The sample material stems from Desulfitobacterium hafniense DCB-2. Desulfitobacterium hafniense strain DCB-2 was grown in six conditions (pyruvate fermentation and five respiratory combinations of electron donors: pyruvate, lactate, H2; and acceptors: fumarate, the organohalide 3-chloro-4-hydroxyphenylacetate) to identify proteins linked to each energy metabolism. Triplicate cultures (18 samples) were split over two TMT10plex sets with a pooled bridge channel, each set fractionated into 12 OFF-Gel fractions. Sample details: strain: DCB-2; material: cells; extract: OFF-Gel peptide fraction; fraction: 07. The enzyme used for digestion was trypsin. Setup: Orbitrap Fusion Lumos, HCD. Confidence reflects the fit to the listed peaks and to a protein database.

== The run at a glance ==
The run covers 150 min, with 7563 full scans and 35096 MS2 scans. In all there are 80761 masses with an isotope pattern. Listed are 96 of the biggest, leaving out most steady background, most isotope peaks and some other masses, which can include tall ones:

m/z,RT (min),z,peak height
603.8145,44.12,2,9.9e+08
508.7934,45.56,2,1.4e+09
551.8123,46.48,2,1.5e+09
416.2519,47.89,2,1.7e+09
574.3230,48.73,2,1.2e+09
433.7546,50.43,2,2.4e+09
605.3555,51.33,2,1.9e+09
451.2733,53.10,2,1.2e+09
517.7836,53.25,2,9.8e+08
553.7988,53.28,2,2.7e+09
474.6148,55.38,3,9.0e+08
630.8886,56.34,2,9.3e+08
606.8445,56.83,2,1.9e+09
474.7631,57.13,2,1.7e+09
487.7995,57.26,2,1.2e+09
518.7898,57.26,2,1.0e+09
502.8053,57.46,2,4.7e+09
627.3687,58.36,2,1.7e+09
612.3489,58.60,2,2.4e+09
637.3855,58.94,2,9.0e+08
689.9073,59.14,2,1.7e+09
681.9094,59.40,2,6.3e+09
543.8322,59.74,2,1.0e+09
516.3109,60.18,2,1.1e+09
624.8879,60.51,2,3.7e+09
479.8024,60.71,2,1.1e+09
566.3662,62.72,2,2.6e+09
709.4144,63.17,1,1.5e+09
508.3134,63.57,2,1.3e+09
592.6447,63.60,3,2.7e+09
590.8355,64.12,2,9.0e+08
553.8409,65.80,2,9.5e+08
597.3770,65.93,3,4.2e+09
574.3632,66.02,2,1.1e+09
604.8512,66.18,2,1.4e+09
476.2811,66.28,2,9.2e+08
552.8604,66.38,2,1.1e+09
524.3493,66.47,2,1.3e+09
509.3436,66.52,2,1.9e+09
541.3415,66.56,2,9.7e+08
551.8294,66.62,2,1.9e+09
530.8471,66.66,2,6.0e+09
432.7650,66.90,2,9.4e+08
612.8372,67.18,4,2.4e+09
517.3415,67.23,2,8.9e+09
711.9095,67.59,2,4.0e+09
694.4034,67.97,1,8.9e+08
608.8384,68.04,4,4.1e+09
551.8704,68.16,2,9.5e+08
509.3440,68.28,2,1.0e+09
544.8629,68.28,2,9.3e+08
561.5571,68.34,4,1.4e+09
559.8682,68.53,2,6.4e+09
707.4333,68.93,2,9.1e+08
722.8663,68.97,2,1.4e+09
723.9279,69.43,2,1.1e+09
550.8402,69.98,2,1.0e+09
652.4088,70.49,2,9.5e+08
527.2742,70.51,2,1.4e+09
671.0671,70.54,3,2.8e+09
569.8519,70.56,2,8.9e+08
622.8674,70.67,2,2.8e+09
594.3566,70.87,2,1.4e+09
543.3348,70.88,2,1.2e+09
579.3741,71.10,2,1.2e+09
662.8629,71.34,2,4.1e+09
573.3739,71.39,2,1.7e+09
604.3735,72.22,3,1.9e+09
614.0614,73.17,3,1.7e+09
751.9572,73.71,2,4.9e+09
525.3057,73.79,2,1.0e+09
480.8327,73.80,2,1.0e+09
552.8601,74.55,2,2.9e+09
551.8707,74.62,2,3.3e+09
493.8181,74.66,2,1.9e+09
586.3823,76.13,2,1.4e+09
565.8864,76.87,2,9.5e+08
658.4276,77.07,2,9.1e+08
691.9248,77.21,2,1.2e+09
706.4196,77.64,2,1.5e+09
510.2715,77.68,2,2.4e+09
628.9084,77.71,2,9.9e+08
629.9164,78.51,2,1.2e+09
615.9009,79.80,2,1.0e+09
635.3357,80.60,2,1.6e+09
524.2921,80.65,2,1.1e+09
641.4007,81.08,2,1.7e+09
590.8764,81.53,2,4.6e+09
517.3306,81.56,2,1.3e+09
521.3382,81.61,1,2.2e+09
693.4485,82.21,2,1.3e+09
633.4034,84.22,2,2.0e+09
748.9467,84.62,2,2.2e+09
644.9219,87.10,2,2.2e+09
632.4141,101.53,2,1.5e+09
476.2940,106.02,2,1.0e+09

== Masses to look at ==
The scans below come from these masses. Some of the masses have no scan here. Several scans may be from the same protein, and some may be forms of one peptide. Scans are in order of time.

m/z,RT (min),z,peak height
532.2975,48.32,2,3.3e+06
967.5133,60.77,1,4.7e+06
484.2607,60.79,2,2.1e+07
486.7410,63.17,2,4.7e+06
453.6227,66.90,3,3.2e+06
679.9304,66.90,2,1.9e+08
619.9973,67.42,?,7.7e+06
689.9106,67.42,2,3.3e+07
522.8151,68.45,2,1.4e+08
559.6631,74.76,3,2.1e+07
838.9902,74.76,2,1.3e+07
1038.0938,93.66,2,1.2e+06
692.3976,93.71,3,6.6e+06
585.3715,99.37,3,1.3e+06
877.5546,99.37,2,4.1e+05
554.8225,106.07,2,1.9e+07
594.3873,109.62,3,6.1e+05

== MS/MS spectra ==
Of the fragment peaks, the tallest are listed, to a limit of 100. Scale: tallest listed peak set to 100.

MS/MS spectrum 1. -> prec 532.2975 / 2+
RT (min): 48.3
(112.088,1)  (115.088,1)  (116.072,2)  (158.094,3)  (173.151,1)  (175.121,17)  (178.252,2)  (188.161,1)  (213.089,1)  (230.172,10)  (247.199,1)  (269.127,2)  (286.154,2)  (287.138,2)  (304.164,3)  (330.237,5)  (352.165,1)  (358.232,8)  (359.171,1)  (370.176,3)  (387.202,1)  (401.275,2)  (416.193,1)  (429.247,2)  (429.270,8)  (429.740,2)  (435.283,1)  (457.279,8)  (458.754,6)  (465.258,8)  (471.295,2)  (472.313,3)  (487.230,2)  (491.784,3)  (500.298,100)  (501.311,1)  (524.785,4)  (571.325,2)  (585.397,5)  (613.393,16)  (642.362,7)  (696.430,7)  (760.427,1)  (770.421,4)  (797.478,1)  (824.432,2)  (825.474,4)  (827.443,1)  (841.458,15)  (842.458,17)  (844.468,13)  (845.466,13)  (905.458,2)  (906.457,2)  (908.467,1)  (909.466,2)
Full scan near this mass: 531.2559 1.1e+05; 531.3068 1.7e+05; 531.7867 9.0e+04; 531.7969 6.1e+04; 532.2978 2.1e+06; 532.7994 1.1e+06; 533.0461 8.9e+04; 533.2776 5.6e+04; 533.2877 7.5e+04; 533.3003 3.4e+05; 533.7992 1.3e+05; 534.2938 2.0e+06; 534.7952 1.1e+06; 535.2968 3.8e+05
Matched peaks: 112.088 -> Imm-R-NH3, 158.094 -> y1-NH3, 175.121 -> y1, 230.172 -> whole tag, 286.154 -> y2-H2O, 287.138 -> y2-NH3, 304.164 -> y2, 330.237 -> a1, 358.232 -> b1, 387.202 -> y3-CH4SO, 401.275 -> a2, 429.270 -> b2, 472.313 -> a3, 500.298 -> prec-CH4SO++, 571.325 -> y5-CH4SO, 585.397 -> a4, 613.393 -> b4, 642.362 -> y6-CH4SO, 696.430 -> b5-CH4SO, 760.427 -> b5, 825.474 -> b6-CH4SO
Match: (+229.16)-QAALM(+15.99)ER - 99%

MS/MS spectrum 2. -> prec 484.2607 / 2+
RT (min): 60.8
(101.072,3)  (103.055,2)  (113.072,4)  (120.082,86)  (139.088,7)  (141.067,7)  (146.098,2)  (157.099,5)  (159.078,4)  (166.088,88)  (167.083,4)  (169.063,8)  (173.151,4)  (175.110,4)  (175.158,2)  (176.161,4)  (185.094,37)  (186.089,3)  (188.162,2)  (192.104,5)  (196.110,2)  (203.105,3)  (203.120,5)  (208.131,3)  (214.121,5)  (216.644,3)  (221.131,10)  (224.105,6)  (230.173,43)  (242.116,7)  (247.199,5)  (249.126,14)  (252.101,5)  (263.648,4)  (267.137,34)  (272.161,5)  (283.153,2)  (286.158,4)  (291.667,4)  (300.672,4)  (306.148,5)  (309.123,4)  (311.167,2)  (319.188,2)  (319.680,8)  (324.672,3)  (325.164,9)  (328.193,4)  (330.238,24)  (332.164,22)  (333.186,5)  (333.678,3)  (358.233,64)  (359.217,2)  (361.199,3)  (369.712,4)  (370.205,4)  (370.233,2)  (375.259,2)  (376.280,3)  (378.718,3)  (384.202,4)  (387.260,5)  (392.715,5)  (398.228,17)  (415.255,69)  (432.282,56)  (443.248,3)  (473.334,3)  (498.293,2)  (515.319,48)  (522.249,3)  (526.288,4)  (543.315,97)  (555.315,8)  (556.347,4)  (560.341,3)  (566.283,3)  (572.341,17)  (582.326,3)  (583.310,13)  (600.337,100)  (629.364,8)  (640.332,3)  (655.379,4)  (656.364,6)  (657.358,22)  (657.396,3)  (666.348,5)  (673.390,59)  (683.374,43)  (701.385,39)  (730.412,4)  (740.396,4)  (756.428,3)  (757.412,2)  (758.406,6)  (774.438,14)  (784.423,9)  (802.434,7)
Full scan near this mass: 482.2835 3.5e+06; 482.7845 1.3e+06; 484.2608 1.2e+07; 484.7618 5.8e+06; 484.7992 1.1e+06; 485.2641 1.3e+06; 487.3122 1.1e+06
Matched peaks: 101.072 -> Imm-Q, 120.082 -> Imm-F, 141.067 -> GT-H2O internal, 159.078 -> GT internal, 166.088 -> y1, 175.110 -> TT-CO internal, 185.094 -> TT-H2O internal, 186.089 -> GQ internal, 203.105 -> TT internal, 230.173 -> whole tag, 249.126 -> y2-H2O, 267.137 -> y2, 330.238 -> a1, 358.233 -> b1, 387.260 -> a2, 398.228 -> b2-NH3, 415.255 -> b2, 515.319 -> a3, 526.288 -> b3-NH3, 543.315 -> b3, 572.341 -> a4, 582.326 -> b4-H2O, 583.310 -> b4-NH3, 600.337 -> b4, 673.390 -> a5, 683.374 -> b5-H2O, 701.385 -> b5, 774.438 -> a6, 784.423 -> b6-H2O, 802.434 -> b6
Match: (+229.16)-QGQGTTF - 99%

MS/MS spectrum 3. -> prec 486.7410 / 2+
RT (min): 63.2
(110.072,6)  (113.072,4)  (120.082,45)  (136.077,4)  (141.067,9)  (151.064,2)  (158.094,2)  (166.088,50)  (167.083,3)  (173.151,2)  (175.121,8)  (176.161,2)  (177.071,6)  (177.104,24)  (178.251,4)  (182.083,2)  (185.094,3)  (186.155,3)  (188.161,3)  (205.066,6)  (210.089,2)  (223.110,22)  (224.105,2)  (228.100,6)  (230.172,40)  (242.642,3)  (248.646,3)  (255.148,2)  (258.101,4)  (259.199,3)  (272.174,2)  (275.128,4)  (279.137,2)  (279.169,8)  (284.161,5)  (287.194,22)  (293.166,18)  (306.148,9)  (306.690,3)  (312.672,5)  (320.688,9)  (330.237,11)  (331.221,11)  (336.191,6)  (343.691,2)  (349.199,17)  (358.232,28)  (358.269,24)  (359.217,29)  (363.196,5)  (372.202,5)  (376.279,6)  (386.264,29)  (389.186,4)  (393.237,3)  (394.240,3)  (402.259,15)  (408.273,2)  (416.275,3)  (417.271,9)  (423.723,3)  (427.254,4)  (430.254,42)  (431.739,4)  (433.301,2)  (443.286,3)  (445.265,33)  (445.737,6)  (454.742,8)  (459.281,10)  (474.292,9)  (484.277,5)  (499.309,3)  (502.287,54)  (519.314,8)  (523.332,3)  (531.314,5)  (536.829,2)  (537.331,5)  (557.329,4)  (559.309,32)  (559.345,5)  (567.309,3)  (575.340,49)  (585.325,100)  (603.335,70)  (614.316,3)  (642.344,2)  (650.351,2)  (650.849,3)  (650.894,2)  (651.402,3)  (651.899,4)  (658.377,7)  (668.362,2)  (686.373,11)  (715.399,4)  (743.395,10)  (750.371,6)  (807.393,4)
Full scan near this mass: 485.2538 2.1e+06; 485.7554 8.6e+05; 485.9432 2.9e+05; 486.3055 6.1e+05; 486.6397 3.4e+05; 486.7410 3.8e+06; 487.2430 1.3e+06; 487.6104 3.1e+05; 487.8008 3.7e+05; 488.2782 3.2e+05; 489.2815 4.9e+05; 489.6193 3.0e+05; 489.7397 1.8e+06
Matched peaks: 120.082 -> Imm-F, 166.088 -> y1, 177.071 -> M(+15.99)G-CO internal, 205.066 -> M(+15.99)G internal, 223.110 -> y2, 230.172 -> whole tag, 259.199 -> a1, 287.194 -> b1, 306.148 -> y3-CH4SO, 330.237 -> a2, 358.232 -> b2, 417.271 -> a3, 427.254 -> b3-H2O, 445.265 -> b3, 454.742 -> prec-CH4SO++, 474.292 -> a4, 484.277 -> b4-H2O, 502.287 -> b4, 575.340 -> a5, 585.325 -> b5-H2O, 603.335 -> b5, 686.373 -> b6-CH4SO, 743.395 -> b7-CH4SO, 750.371 -> b6, 807.393 -> b7
Match: (+229.16)-GASGTM(+15.99)GF - 99%

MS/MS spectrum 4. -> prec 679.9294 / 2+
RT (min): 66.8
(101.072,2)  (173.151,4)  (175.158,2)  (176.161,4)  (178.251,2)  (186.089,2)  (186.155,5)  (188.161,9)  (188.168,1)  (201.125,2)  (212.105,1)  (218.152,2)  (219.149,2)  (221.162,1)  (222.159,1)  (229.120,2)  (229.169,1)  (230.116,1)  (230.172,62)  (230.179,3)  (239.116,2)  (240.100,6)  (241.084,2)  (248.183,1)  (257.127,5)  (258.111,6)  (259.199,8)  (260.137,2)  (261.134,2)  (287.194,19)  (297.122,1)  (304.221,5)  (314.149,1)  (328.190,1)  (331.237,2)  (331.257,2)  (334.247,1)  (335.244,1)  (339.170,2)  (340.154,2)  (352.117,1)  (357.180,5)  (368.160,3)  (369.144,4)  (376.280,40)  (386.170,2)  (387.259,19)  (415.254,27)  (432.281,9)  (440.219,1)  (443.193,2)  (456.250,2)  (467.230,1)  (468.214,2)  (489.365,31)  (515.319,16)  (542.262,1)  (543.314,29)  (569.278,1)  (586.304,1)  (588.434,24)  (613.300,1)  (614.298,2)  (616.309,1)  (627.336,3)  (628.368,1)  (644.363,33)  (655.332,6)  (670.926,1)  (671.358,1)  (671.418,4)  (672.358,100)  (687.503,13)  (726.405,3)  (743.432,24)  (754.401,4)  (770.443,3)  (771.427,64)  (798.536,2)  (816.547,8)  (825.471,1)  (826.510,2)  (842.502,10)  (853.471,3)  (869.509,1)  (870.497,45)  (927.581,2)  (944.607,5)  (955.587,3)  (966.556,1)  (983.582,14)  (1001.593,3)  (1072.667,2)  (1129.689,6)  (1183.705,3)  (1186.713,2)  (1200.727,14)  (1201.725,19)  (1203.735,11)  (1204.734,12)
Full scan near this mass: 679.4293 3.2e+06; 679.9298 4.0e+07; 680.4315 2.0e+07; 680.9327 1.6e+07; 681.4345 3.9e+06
Matched peaks: 101.072 -> Imm-Q, 201.125 -> EV-CO internal, 229.120 -> EV internal, 230.116 -> QE-CO internal, 230.172 -> whole tag, 240.100 -> QE-H2O internal, 257.127 -> QQ internal, 258.111 -> QE internal, 259.199 -> a1, 287.194 -> b1, 328.190 -> EVV internal, 339.170 -> QEV-H2O internal, 357.180 -> QEV internal, 368.160 -> QQE-H2O internal, 376.280 -> y1, 386.170 -> QQE internal, 387.259 -> a2, 415.254 -> b2, 456.250 -> QEVV internal, 489.365 -> y2, 515.319 -> a3, 543.314 -> b3, 588.434 -> y3, 644.363 -> a4, 655.332 -> b4-NH3, 670.926 -> prec-H2O++, 671.418 -> prec-NH3++, 672.358 -> b4, 687.503 -> y4, 743.432 -> a5, 754.401 -> b5-NH3, 771.427 -> b5, 798.536 -> y5-H2O, 816.547 -> y5, 842.502 -> a6, 853.471 -> b6-NH3, 870.497 -> b6, 927.581 -> y6-NH3, 944.607 -> y6, 955.587 -> a7, 966.556 -> b7-NH3, 983.582 -> b7, 1072.667 -> y7
Match: (+229.16)-GQQEVVIK(+229.16) - 99%

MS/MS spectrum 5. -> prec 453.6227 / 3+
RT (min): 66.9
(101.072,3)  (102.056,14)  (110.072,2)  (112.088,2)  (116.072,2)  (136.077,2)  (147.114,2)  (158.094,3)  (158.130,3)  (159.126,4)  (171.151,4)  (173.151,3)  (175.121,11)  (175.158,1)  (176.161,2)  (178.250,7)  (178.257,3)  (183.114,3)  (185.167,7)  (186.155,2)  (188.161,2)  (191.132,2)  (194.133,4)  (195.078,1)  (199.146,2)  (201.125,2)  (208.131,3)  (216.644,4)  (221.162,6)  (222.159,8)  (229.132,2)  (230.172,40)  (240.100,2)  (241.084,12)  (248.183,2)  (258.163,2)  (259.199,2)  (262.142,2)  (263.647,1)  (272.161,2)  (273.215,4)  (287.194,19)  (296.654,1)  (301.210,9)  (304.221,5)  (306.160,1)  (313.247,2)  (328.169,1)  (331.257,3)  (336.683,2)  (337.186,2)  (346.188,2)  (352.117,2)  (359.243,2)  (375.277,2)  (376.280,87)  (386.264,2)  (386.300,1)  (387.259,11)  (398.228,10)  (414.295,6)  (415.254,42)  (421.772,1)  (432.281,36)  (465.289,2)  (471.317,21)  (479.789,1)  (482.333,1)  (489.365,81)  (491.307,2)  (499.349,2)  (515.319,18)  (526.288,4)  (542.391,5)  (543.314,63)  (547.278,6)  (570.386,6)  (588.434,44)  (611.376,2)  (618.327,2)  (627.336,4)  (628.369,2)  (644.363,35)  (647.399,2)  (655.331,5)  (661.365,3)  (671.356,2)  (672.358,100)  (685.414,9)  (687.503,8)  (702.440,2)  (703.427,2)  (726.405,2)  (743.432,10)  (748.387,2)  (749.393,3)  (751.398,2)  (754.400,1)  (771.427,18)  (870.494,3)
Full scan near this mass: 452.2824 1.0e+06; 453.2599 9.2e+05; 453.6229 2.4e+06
Same neutral mass as scan 4, in a different charge state and at about the same time. Shared peaks include that scan's b3, b4, b5, b6, y1, y2, y3 and y4.
Matched peaks: 101.072 -> Imm-Q, 102.056 -> Imm-E, 171.151 -> VV-CO internal, 199.146 -> VV internal, 230.172 -> whole tag, 259.199 -> a1, 287.194 -> b1, 376.280 -> y1, 387.259 -> a2, 398.228 -> b2-NH3, 415.254 -> b2, 489.365 -> y2, 515.319 -> a3, 526.288 -> b3-NH3, 543.314 -> b3, 588.434 -> y3, 644.363 -> a4, 655.331 -> b4-NH3, 672.358 -> b4, 687.503 -> y4, 743.432 -> a5, 754.400 -> b5-NH3, 771.427 -> b5, 870.494 -> b6
Match: (+229.16)-GQQEVVIK(+229.16) - 99%

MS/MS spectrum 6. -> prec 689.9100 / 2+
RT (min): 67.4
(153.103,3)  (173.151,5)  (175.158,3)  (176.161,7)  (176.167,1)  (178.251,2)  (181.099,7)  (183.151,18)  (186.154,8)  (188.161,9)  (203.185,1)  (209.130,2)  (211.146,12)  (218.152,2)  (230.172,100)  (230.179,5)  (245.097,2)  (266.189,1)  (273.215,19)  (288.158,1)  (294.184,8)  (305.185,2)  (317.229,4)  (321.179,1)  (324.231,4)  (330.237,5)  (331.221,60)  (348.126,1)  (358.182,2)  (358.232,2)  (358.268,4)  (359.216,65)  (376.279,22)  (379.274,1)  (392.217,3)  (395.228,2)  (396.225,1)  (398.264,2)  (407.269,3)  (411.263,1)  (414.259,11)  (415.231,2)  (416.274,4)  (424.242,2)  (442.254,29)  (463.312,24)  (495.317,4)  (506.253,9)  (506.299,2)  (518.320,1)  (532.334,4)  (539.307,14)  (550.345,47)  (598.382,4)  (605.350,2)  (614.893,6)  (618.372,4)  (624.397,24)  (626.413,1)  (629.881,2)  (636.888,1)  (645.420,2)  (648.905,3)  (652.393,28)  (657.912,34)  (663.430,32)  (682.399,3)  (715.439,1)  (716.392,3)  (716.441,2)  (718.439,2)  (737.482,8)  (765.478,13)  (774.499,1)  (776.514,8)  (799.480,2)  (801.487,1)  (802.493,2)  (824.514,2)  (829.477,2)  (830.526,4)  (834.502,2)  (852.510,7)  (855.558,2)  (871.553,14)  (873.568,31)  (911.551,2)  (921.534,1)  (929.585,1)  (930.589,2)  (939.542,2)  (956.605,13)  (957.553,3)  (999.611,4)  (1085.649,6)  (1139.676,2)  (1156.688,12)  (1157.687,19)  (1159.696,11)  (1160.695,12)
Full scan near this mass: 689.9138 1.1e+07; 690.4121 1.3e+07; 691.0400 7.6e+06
Matched peaks: 230.172 -> whole tag, 288.158 -> ISS internal, 324.231 -> PII internal, 331.221 -> a1, 358.182 -> M(+15.99)PI internal, 358.268 -> y1-H2O, 359.216 -> b1, 376.279 -> y1, 411.263 -> PIIS internal, 442.254 -> b2-CH4SO, 463.312 -> y2, 506.253 -> b2, 532.334 -> y3-H2O, 539.307 -> b3-CH4SO, 550.345 -> y3, 645.420 -> y4-H2O, 652.393 -> b4-CH4SO, 657.912 -> prec-CH4SO++, 663.430 -> y4, 716.392 -> b4, 765.478 -> b5-CH4SO, 776.514 -> y5, 801.487 -> a5, 829.477 -> b5, 852.510 -> b6-CH4SO, 855.558 -> y6-H2O, 873.568 -> y6, 939.542 -> b7-CH4SO, 956.605 -> y7-CH4SO
Match: (+229.16)-EM(+15.99)PIISSK(+229.16) - 99%

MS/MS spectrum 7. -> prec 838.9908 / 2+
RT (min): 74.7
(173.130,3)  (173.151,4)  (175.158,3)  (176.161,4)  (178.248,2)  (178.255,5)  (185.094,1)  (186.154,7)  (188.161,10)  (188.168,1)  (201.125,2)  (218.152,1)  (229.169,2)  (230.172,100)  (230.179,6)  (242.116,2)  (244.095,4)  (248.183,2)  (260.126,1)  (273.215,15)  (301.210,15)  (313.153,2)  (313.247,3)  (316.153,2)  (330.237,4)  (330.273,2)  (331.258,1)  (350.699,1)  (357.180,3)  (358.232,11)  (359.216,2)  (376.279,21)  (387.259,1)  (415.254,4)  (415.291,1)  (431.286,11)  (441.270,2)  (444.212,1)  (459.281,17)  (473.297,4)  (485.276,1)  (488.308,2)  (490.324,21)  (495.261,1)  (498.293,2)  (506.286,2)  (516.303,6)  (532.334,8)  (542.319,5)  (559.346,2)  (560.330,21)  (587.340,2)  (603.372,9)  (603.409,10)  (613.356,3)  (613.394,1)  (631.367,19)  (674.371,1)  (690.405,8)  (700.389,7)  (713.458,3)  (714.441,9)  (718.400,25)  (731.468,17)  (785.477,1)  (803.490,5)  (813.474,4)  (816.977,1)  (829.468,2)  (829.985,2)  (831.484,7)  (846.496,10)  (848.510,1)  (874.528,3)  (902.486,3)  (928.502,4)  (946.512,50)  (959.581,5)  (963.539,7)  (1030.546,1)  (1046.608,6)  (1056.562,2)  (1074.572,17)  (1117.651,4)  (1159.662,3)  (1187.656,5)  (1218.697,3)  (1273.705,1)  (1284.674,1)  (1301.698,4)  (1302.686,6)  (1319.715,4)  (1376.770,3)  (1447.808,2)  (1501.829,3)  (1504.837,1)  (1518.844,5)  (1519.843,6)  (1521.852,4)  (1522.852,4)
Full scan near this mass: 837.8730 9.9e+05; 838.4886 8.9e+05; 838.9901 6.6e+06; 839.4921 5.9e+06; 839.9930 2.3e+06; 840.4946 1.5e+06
Matched peaks: 173.130 -> SL-CO internal, 201.125 -> SL internal, 230.172 -> whole tag, 242.116 -> GTT-H2O internal, 244.095 -> DQ internal, 260.126 -> GTT internal, 273.215 -> a1, 301.210 -> b1, 316.153 -> SLD internal, 330.237 -> a2, 357.180 -> LDQ internal, 358.232 -> b2, 376.279 -> y1, 431.286 -> a3, 441.270 -> b3-H2O, 444.212 -> SLDQ internal, 459.281 -> b3, 473.297 -> y2-NH3, 490.324 -> y2, 532.334 -> a4, 542.319 -> b4-H2O, 560.330 -> b4, 603.372 -> a5, 603.409 -> y3, 613.356 -> b5-H2O, 631.367 -> b5, 690.405 -> a6, 700.389 -> b6-H2O, 713.458 -> y4-H2O, 714.441 -> y4-NH3, 718.400 -> b6, 731.468 -> y4, 803.490 -> a7, 813.474 -> b7-H2O, 829.468 -> y5-NH3, 829.985 -> prec-H2O++, 831.484 -> b7, 846.496 -> y5, 928.502 -> b8-H2O, 946.512 -> b8, 959.581 -> y6, 1046.608 -> y7, 1056.562 -> b9-H2O, 1074.572 -> b9, 1117.651 -> y8, 1159.662 -> a10, 1187.656 -> b10, 1218.697 -> y9, 1273.705 -> a11, 1284.674 -> b11-NH3, 1301.698 -> b11, 1376.770 -> y11
Match: (+229.16)-AGTTASLDQLNK(+229.16) - 99%

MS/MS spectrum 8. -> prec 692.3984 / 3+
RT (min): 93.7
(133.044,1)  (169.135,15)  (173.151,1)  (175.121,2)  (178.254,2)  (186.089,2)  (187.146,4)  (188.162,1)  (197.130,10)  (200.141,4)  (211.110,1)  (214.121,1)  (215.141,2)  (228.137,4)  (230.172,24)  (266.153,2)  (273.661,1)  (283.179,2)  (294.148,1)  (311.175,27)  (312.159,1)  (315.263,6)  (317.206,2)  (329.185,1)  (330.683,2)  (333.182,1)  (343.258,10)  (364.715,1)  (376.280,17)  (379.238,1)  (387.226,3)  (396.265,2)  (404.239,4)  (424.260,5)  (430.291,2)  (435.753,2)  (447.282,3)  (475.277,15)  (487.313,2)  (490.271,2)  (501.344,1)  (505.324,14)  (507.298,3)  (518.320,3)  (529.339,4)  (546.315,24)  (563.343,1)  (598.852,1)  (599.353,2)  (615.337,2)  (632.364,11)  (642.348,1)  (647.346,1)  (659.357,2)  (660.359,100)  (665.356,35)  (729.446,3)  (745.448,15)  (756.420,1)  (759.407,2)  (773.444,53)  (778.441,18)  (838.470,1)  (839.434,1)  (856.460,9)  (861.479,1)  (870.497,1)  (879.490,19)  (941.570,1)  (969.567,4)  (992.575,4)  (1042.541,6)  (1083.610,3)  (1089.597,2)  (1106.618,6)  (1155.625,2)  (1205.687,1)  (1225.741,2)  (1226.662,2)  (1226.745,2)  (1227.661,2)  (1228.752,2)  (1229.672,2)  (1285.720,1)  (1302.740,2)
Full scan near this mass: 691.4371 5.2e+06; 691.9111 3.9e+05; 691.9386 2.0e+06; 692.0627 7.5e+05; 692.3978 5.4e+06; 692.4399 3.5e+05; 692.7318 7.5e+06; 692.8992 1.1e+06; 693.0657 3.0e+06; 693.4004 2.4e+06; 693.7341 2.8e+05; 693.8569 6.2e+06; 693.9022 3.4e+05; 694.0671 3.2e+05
Matched peaks: 133.044 -> Imm-C(cam), 169.135 -> PV-CO internal, 186.089 -> AN internal, 187.146 -> LT-CO internal, 197.130 -> PV internal, 200.141 -> NI-CO internal, 214.121 -> VN internal, 215.141 -> LT internal, 228.137 -> NI internal, 230.172 -> whole tag, 311.175 -> PVN internal, 317.206 -> b1, 329.185 -> NLT internal, 333.182 -> y3++, 376.280 -> y1, 404.239 -> b2, 424.260 -> NIPV internal, 447.282 -> a3, 475.277 -> b3, 487.313 -> y2-H2O, 505.324 -> y2, 518.320 -> a4, 546.315 -> b4, 632.364 -> a5, 642.348 -> b5-H2O, 647.346 -> y3-H2O, 660.359 -> b5, 665.356 -> y3, 745.448 -> a6, 756.420 -> b6-NH3, 773.444 -> b6, 778.441 -> y4, 861.479 -> y5-H2O, 870.497 -> b7, 879.490 -> y5, 941.570 -> a8, 969.567 -> b8, 992.575 -> y6, 1083.610 -> b9, 1089.597 -> y7-NH3, 1106.618 -> y7, 1205.687 -> y8, 1285.720 -> y9-NH3, 1302.740 -> y9
Match: (+229.16)-SSAANIPVNLTLC(+57.02)EK(+229.16) - 99%

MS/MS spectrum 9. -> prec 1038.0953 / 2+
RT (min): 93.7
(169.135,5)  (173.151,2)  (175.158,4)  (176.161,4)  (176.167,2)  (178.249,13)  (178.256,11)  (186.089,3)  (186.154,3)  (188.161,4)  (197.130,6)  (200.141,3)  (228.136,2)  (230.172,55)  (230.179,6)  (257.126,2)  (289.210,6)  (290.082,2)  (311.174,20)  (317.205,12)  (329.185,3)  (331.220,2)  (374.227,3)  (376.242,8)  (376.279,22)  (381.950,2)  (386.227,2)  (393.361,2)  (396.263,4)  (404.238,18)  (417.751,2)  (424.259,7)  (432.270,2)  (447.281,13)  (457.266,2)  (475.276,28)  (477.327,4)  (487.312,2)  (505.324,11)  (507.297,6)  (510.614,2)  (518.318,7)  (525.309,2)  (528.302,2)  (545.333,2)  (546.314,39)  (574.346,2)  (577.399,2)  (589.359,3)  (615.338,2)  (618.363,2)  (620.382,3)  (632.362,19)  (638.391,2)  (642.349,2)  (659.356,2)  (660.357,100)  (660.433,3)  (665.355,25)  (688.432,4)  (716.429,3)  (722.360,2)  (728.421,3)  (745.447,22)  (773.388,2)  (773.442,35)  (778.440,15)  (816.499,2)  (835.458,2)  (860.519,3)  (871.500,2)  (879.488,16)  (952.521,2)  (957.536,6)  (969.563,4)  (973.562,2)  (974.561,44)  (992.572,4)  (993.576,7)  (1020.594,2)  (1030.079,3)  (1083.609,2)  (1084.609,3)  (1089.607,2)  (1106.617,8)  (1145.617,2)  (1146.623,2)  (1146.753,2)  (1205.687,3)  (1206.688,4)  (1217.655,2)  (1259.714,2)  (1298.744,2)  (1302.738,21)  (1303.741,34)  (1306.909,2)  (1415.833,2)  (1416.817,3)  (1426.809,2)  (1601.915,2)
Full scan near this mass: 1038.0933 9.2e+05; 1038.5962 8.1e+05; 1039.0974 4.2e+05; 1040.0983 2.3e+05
Same neutral mass as scan 8, at another charge and at about the same time. The peaks in common include that scan's y2, y3, y4, y5, y6, y7, y8 and y9.
Matched peaks: 169.135 -> PV-CO internal, 186.089 -> AN internal, 197.130 -> PV internal, 200.141 -> NI-CO internal, 228.136 -> NI internal, 230.172 -> whole tag, 257.126 -> AAN internal, 289.210 -> a1, 290.082 -> C(+57.02)E internal, 311.174 -> PVN internal, 317.205 -> b1, 329.185 -> NLT internal, 376.242 -> a2, 376.279 -> y1, 386.227 -> b2-H2O, 404.238 -> b2, 424.259 -> NIPV internal, 447.281 -> a3, 457.266 -> b3-H2O, 475.276 -> b3, 487.312 -> y2-H2O, 505.324 -> y2, 518.318 -> a4, 525.309 -> PVNLT internal, 528.302 -> b4-H2O, 546.314 -> b4, 632.362 -> a5, 638.391 -> PVNLTL internal, 642.349 -> b5-H2O, 660.357 -> b5, 665.355 -> y3, 745.447 -> a6, 773.442 -> b6, 778.440 -> y4, 879.488 -> y5, 969.563 -> b8, 974.561 -> y6-H2O, 992.572 -> y6, 1083.609 -> b9, 1084.609 -> b9 13C, 1106.617 -> y7, 1205.687 -> y8, 1206.688 -> y8 13C, 1302.738 -> y9, 1303.741 -> y9 13C, 1415.833 -> y10
Match: (+229.16)-SSAANIPVNLTLC(+57.02)EK(+229.16) - 99%

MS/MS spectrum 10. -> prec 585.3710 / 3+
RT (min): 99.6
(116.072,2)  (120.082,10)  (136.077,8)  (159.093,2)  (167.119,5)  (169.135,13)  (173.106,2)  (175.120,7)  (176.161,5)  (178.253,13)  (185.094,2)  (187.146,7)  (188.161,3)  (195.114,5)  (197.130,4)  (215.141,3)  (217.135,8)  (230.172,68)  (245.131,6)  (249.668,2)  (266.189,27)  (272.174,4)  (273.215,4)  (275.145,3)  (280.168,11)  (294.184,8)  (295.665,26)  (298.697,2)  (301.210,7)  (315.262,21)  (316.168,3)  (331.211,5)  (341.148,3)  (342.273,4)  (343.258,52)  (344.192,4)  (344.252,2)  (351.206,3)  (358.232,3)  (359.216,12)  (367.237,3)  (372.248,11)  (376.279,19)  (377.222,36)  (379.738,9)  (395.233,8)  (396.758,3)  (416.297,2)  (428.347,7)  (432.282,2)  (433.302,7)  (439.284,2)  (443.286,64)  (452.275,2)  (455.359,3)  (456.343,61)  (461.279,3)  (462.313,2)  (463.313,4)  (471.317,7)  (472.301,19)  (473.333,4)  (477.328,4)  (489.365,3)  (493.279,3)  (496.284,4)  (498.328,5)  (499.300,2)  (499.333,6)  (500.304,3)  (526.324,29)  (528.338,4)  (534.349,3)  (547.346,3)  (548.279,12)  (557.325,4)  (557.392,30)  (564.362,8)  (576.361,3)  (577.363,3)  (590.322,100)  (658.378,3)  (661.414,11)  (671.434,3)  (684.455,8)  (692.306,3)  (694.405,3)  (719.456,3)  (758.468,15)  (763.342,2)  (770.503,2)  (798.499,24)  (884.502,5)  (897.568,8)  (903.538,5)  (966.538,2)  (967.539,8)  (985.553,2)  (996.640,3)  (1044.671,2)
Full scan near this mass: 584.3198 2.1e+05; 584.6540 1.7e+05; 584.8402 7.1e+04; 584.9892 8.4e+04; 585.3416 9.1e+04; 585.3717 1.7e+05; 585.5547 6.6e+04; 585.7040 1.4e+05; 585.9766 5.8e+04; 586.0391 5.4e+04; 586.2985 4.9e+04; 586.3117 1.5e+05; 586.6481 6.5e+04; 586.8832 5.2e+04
Matched peaks: 230.172 -> whole tag, 294.184 -> VPP internal, 315.262 -> a1, 331.211 -> y4++, 343.258 -> b1, 376.279 -> y1, 379.738 -> y5++, 428.347 -> a2, 456.343 -> b2, 477.328 -> y2, 557.392 -> a3, 564.362 -> y3, 576.361 -> y9-H2O++, 661.414 -> y4, 684.455 -> b4, 758.468 -> y5, 770.503 -> a5, 798.499 -> b5, 897.568 -> b6, 996.640 -> b7
Match: (+229.16)-LLEVNVVPPSTK(+229.16) - 99%

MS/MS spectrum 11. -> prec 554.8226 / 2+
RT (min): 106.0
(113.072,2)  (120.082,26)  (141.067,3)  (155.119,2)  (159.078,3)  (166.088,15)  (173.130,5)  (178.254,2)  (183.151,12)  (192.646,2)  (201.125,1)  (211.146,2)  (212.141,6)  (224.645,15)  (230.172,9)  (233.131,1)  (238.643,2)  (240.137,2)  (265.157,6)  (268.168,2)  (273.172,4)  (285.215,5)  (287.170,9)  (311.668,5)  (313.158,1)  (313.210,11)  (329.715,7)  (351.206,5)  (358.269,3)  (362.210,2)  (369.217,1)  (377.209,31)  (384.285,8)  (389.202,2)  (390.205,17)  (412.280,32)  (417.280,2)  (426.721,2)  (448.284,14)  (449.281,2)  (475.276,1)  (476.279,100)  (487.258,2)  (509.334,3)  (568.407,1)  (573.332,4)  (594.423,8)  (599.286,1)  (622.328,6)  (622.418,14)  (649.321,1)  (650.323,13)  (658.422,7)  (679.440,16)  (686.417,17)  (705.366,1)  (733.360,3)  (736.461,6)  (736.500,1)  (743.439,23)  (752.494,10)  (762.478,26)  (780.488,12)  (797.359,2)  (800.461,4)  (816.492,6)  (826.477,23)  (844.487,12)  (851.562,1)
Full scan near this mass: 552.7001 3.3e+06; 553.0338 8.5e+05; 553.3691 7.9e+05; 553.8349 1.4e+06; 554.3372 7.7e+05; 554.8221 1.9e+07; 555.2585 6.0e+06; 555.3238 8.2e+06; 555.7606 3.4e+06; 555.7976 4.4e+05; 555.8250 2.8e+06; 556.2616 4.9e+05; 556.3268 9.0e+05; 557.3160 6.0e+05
Matched peaks: 120.082 -> Imm-F, 141.067 -> GT-H2O internal, 159.078 -> GT internal, 166.088 -> y1, 173.130 -> TV-CO internal, 183.151 -> PI-CO internal, 201.125 -> TV internal, 211.146 -> PI internal, 230.172 -> whole tag, 265.157 -> y2, 268.168 -> PIG internal, 369.217 -> PIGT internal, 377.209 -> b1, 412.280 -> b2-CH4SO, 448.284 -> a2, 476.279 -> b2, 509.334 -> b3-CH4SO, 573.332 -> b3, 622.418 -> b4-CH4SO, 658.422 -> a4, 679.440 -> b5-CH4SO, 686.417 -> b4, 743.439 -> b5, 780.488 -> b6-CH4SO, 816.492 -> a6, 826.477 -> b6-H2O, 844.487 -> b6
Match: (+229.16)-M(+15.99)VPIGTVF - 99%

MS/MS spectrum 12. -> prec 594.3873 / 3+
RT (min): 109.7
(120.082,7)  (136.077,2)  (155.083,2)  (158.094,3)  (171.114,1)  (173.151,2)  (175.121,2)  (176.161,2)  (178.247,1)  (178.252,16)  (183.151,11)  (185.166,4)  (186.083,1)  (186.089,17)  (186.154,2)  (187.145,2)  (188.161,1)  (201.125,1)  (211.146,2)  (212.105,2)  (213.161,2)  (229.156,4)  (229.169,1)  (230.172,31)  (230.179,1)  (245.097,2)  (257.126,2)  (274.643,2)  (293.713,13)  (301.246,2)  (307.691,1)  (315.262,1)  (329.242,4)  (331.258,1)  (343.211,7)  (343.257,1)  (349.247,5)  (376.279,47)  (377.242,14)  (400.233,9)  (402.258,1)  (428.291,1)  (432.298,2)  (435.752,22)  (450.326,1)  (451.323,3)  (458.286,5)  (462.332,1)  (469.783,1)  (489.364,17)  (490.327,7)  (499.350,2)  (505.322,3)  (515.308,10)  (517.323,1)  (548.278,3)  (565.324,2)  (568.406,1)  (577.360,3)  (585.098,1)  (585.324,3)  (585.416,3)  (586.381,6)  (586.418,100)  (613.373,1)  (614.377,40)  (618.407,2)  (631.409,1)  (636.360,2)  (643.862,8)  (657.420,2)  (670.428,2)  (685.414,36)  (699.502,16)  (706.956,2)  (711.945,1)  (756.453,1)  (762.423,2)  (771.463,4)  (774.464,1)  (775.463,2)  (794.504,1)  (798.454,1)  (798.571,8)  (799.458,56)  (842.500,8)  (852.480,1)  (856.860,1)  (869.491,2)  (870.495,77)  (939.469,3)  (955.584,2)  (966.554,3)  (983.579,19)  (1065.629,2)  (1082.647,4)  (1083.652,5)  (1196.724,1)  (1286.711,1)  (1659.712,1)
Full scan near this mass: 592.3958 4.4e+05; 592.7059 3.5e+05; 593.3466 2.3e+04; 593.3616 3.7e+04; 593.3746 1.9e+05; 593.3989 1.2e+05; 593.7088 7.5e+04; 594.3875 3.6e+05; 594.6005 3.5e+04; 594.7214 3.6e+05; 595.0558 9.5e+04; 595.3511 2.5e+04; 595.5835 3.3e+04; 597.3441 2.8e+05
Matched peaks: 158.094 -> AN-CO internal, 171.114 -> VA internal, 183.151 -> LP-CO internal, 185.166 -> IV-CO internal, 186.089 -> AN internal, 211.146 -> LP internal, 213.161 -> IV internal, 230.172 -> whole tag, 257.126 -> ANA internal, 293.713 -> y3++, 301.246 -> a1, 329.242 -> b1, 376.279 -> y1, 458.286 -> b2, 489.364 -> y2, 515.308 -> b3, 568.406 -> y3-H2O, 586.381 -> a4, 586.418 -> y3, 614.377 -> b4, 657.420 -> a5, 685.414 -> b5, 699.502 -> y4, 771.463 -> a6, 798.571 -> y5, 799.458 -> b6, 842.500 -> a7, 852.480 -> b7-H2O, 870.495 -> b7, 955.584 -> a8, 966.554 -> b8-NH3, 983.579 -> b8, 1065.629 -> b9-NH3, 1082.647 -> b9, 1083.652 -> b9 13C
Match: (+229.16)-VEGVANAIVLPIK(+229.16) - 99%

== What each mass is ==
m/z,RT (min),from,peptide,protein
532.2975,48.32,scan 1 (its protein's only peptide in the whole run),(+229.16)-QAALM(+15.99)ER,ABC transporter-associated protein EcsC (B8FQV0) (rests on one peptide)
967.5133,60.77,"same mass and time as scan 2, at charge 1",(+229.16)-QGQGTTF,Chemotaxis protein CheA (B8FTS1)
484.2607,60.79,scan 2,(+229.16)-QGQGTTF,Chemotaxis protein CheA (B8FTS1)
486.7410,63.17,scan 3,(+229.16)-GASGTM(+15.99)GF,Chemotaxis protein CheA (B8FTS1)
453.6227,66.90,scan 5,(+229.16)-GQQEVVIK(+229.16),Chemotaxis protein CheA (B8FTS1)
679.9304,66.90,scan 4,(+229.16)-GQQEVVIK(+229.16),Chemotaxis protein CheA (B8FTS1)
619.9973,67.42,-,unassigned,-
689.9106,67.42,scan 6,(+229.16)-EM(+15.99)PIISSK(+229.16),NADPH-dependent FMN reductase (B8FVA6)
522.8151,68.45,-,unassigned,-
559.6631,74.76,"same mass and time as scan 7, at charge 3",(+229.16)-AGTTASLDQLNK(+229.16),NADPH-dependent FMN reductase (B8FVA6)
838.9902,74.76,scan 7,(+229.16)-AGTTASLDQLNK(+229.16),NADPH-dependent FMN reductase (B8FVA6)
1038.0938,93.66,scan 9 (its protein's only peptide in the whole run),(+229.16)-SSAANIPVNLTLC(+57.02)EK(+229.16),sstT (rests on one peptide)
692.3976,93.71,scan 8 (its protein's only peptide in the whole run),(+229.16)-SSAANIPVNLTLC(+57.02)EK(+229.16),sstT (rests on one peptide)
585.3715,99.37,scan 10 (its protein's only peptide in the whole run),(+229.16)-LLEVNVVPPSTK(+229.16),"Transcriptional regulator, GntR family (B8FPD0) (rests on one peptide)"
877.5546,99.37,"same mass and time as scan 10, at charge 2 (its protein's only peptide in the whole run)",(+229.16)-LLEVNVVPPSTK(+229.16),"Transcriptional regulator, GntR family (B8FPD0) (rests on one peptide)"
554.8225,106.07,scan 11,(+229.16)-M(+15.99)VPIGTVF,Chemotaxis protein CheA (B8FTS1)
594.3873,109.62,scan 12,(+229.16)-VEGVANAIVLPIK(+229.16),dltA

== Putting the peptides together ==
- Scans 2, 3, 4, 5 and 11: 4 peptides of Chemotaxis protein CheA (Dhaf_4155, B8FTS1). These scans cover residues 60-67, 405-412, 575-581 and 680-687 of its 729 residues.
- Scans 6 and 7: 2 peptides of NADPH-dependent FMN reductase (Dhaf_2588, B8FVA6). These scans cover residues 126-137 and 143-150 of its 210 residues.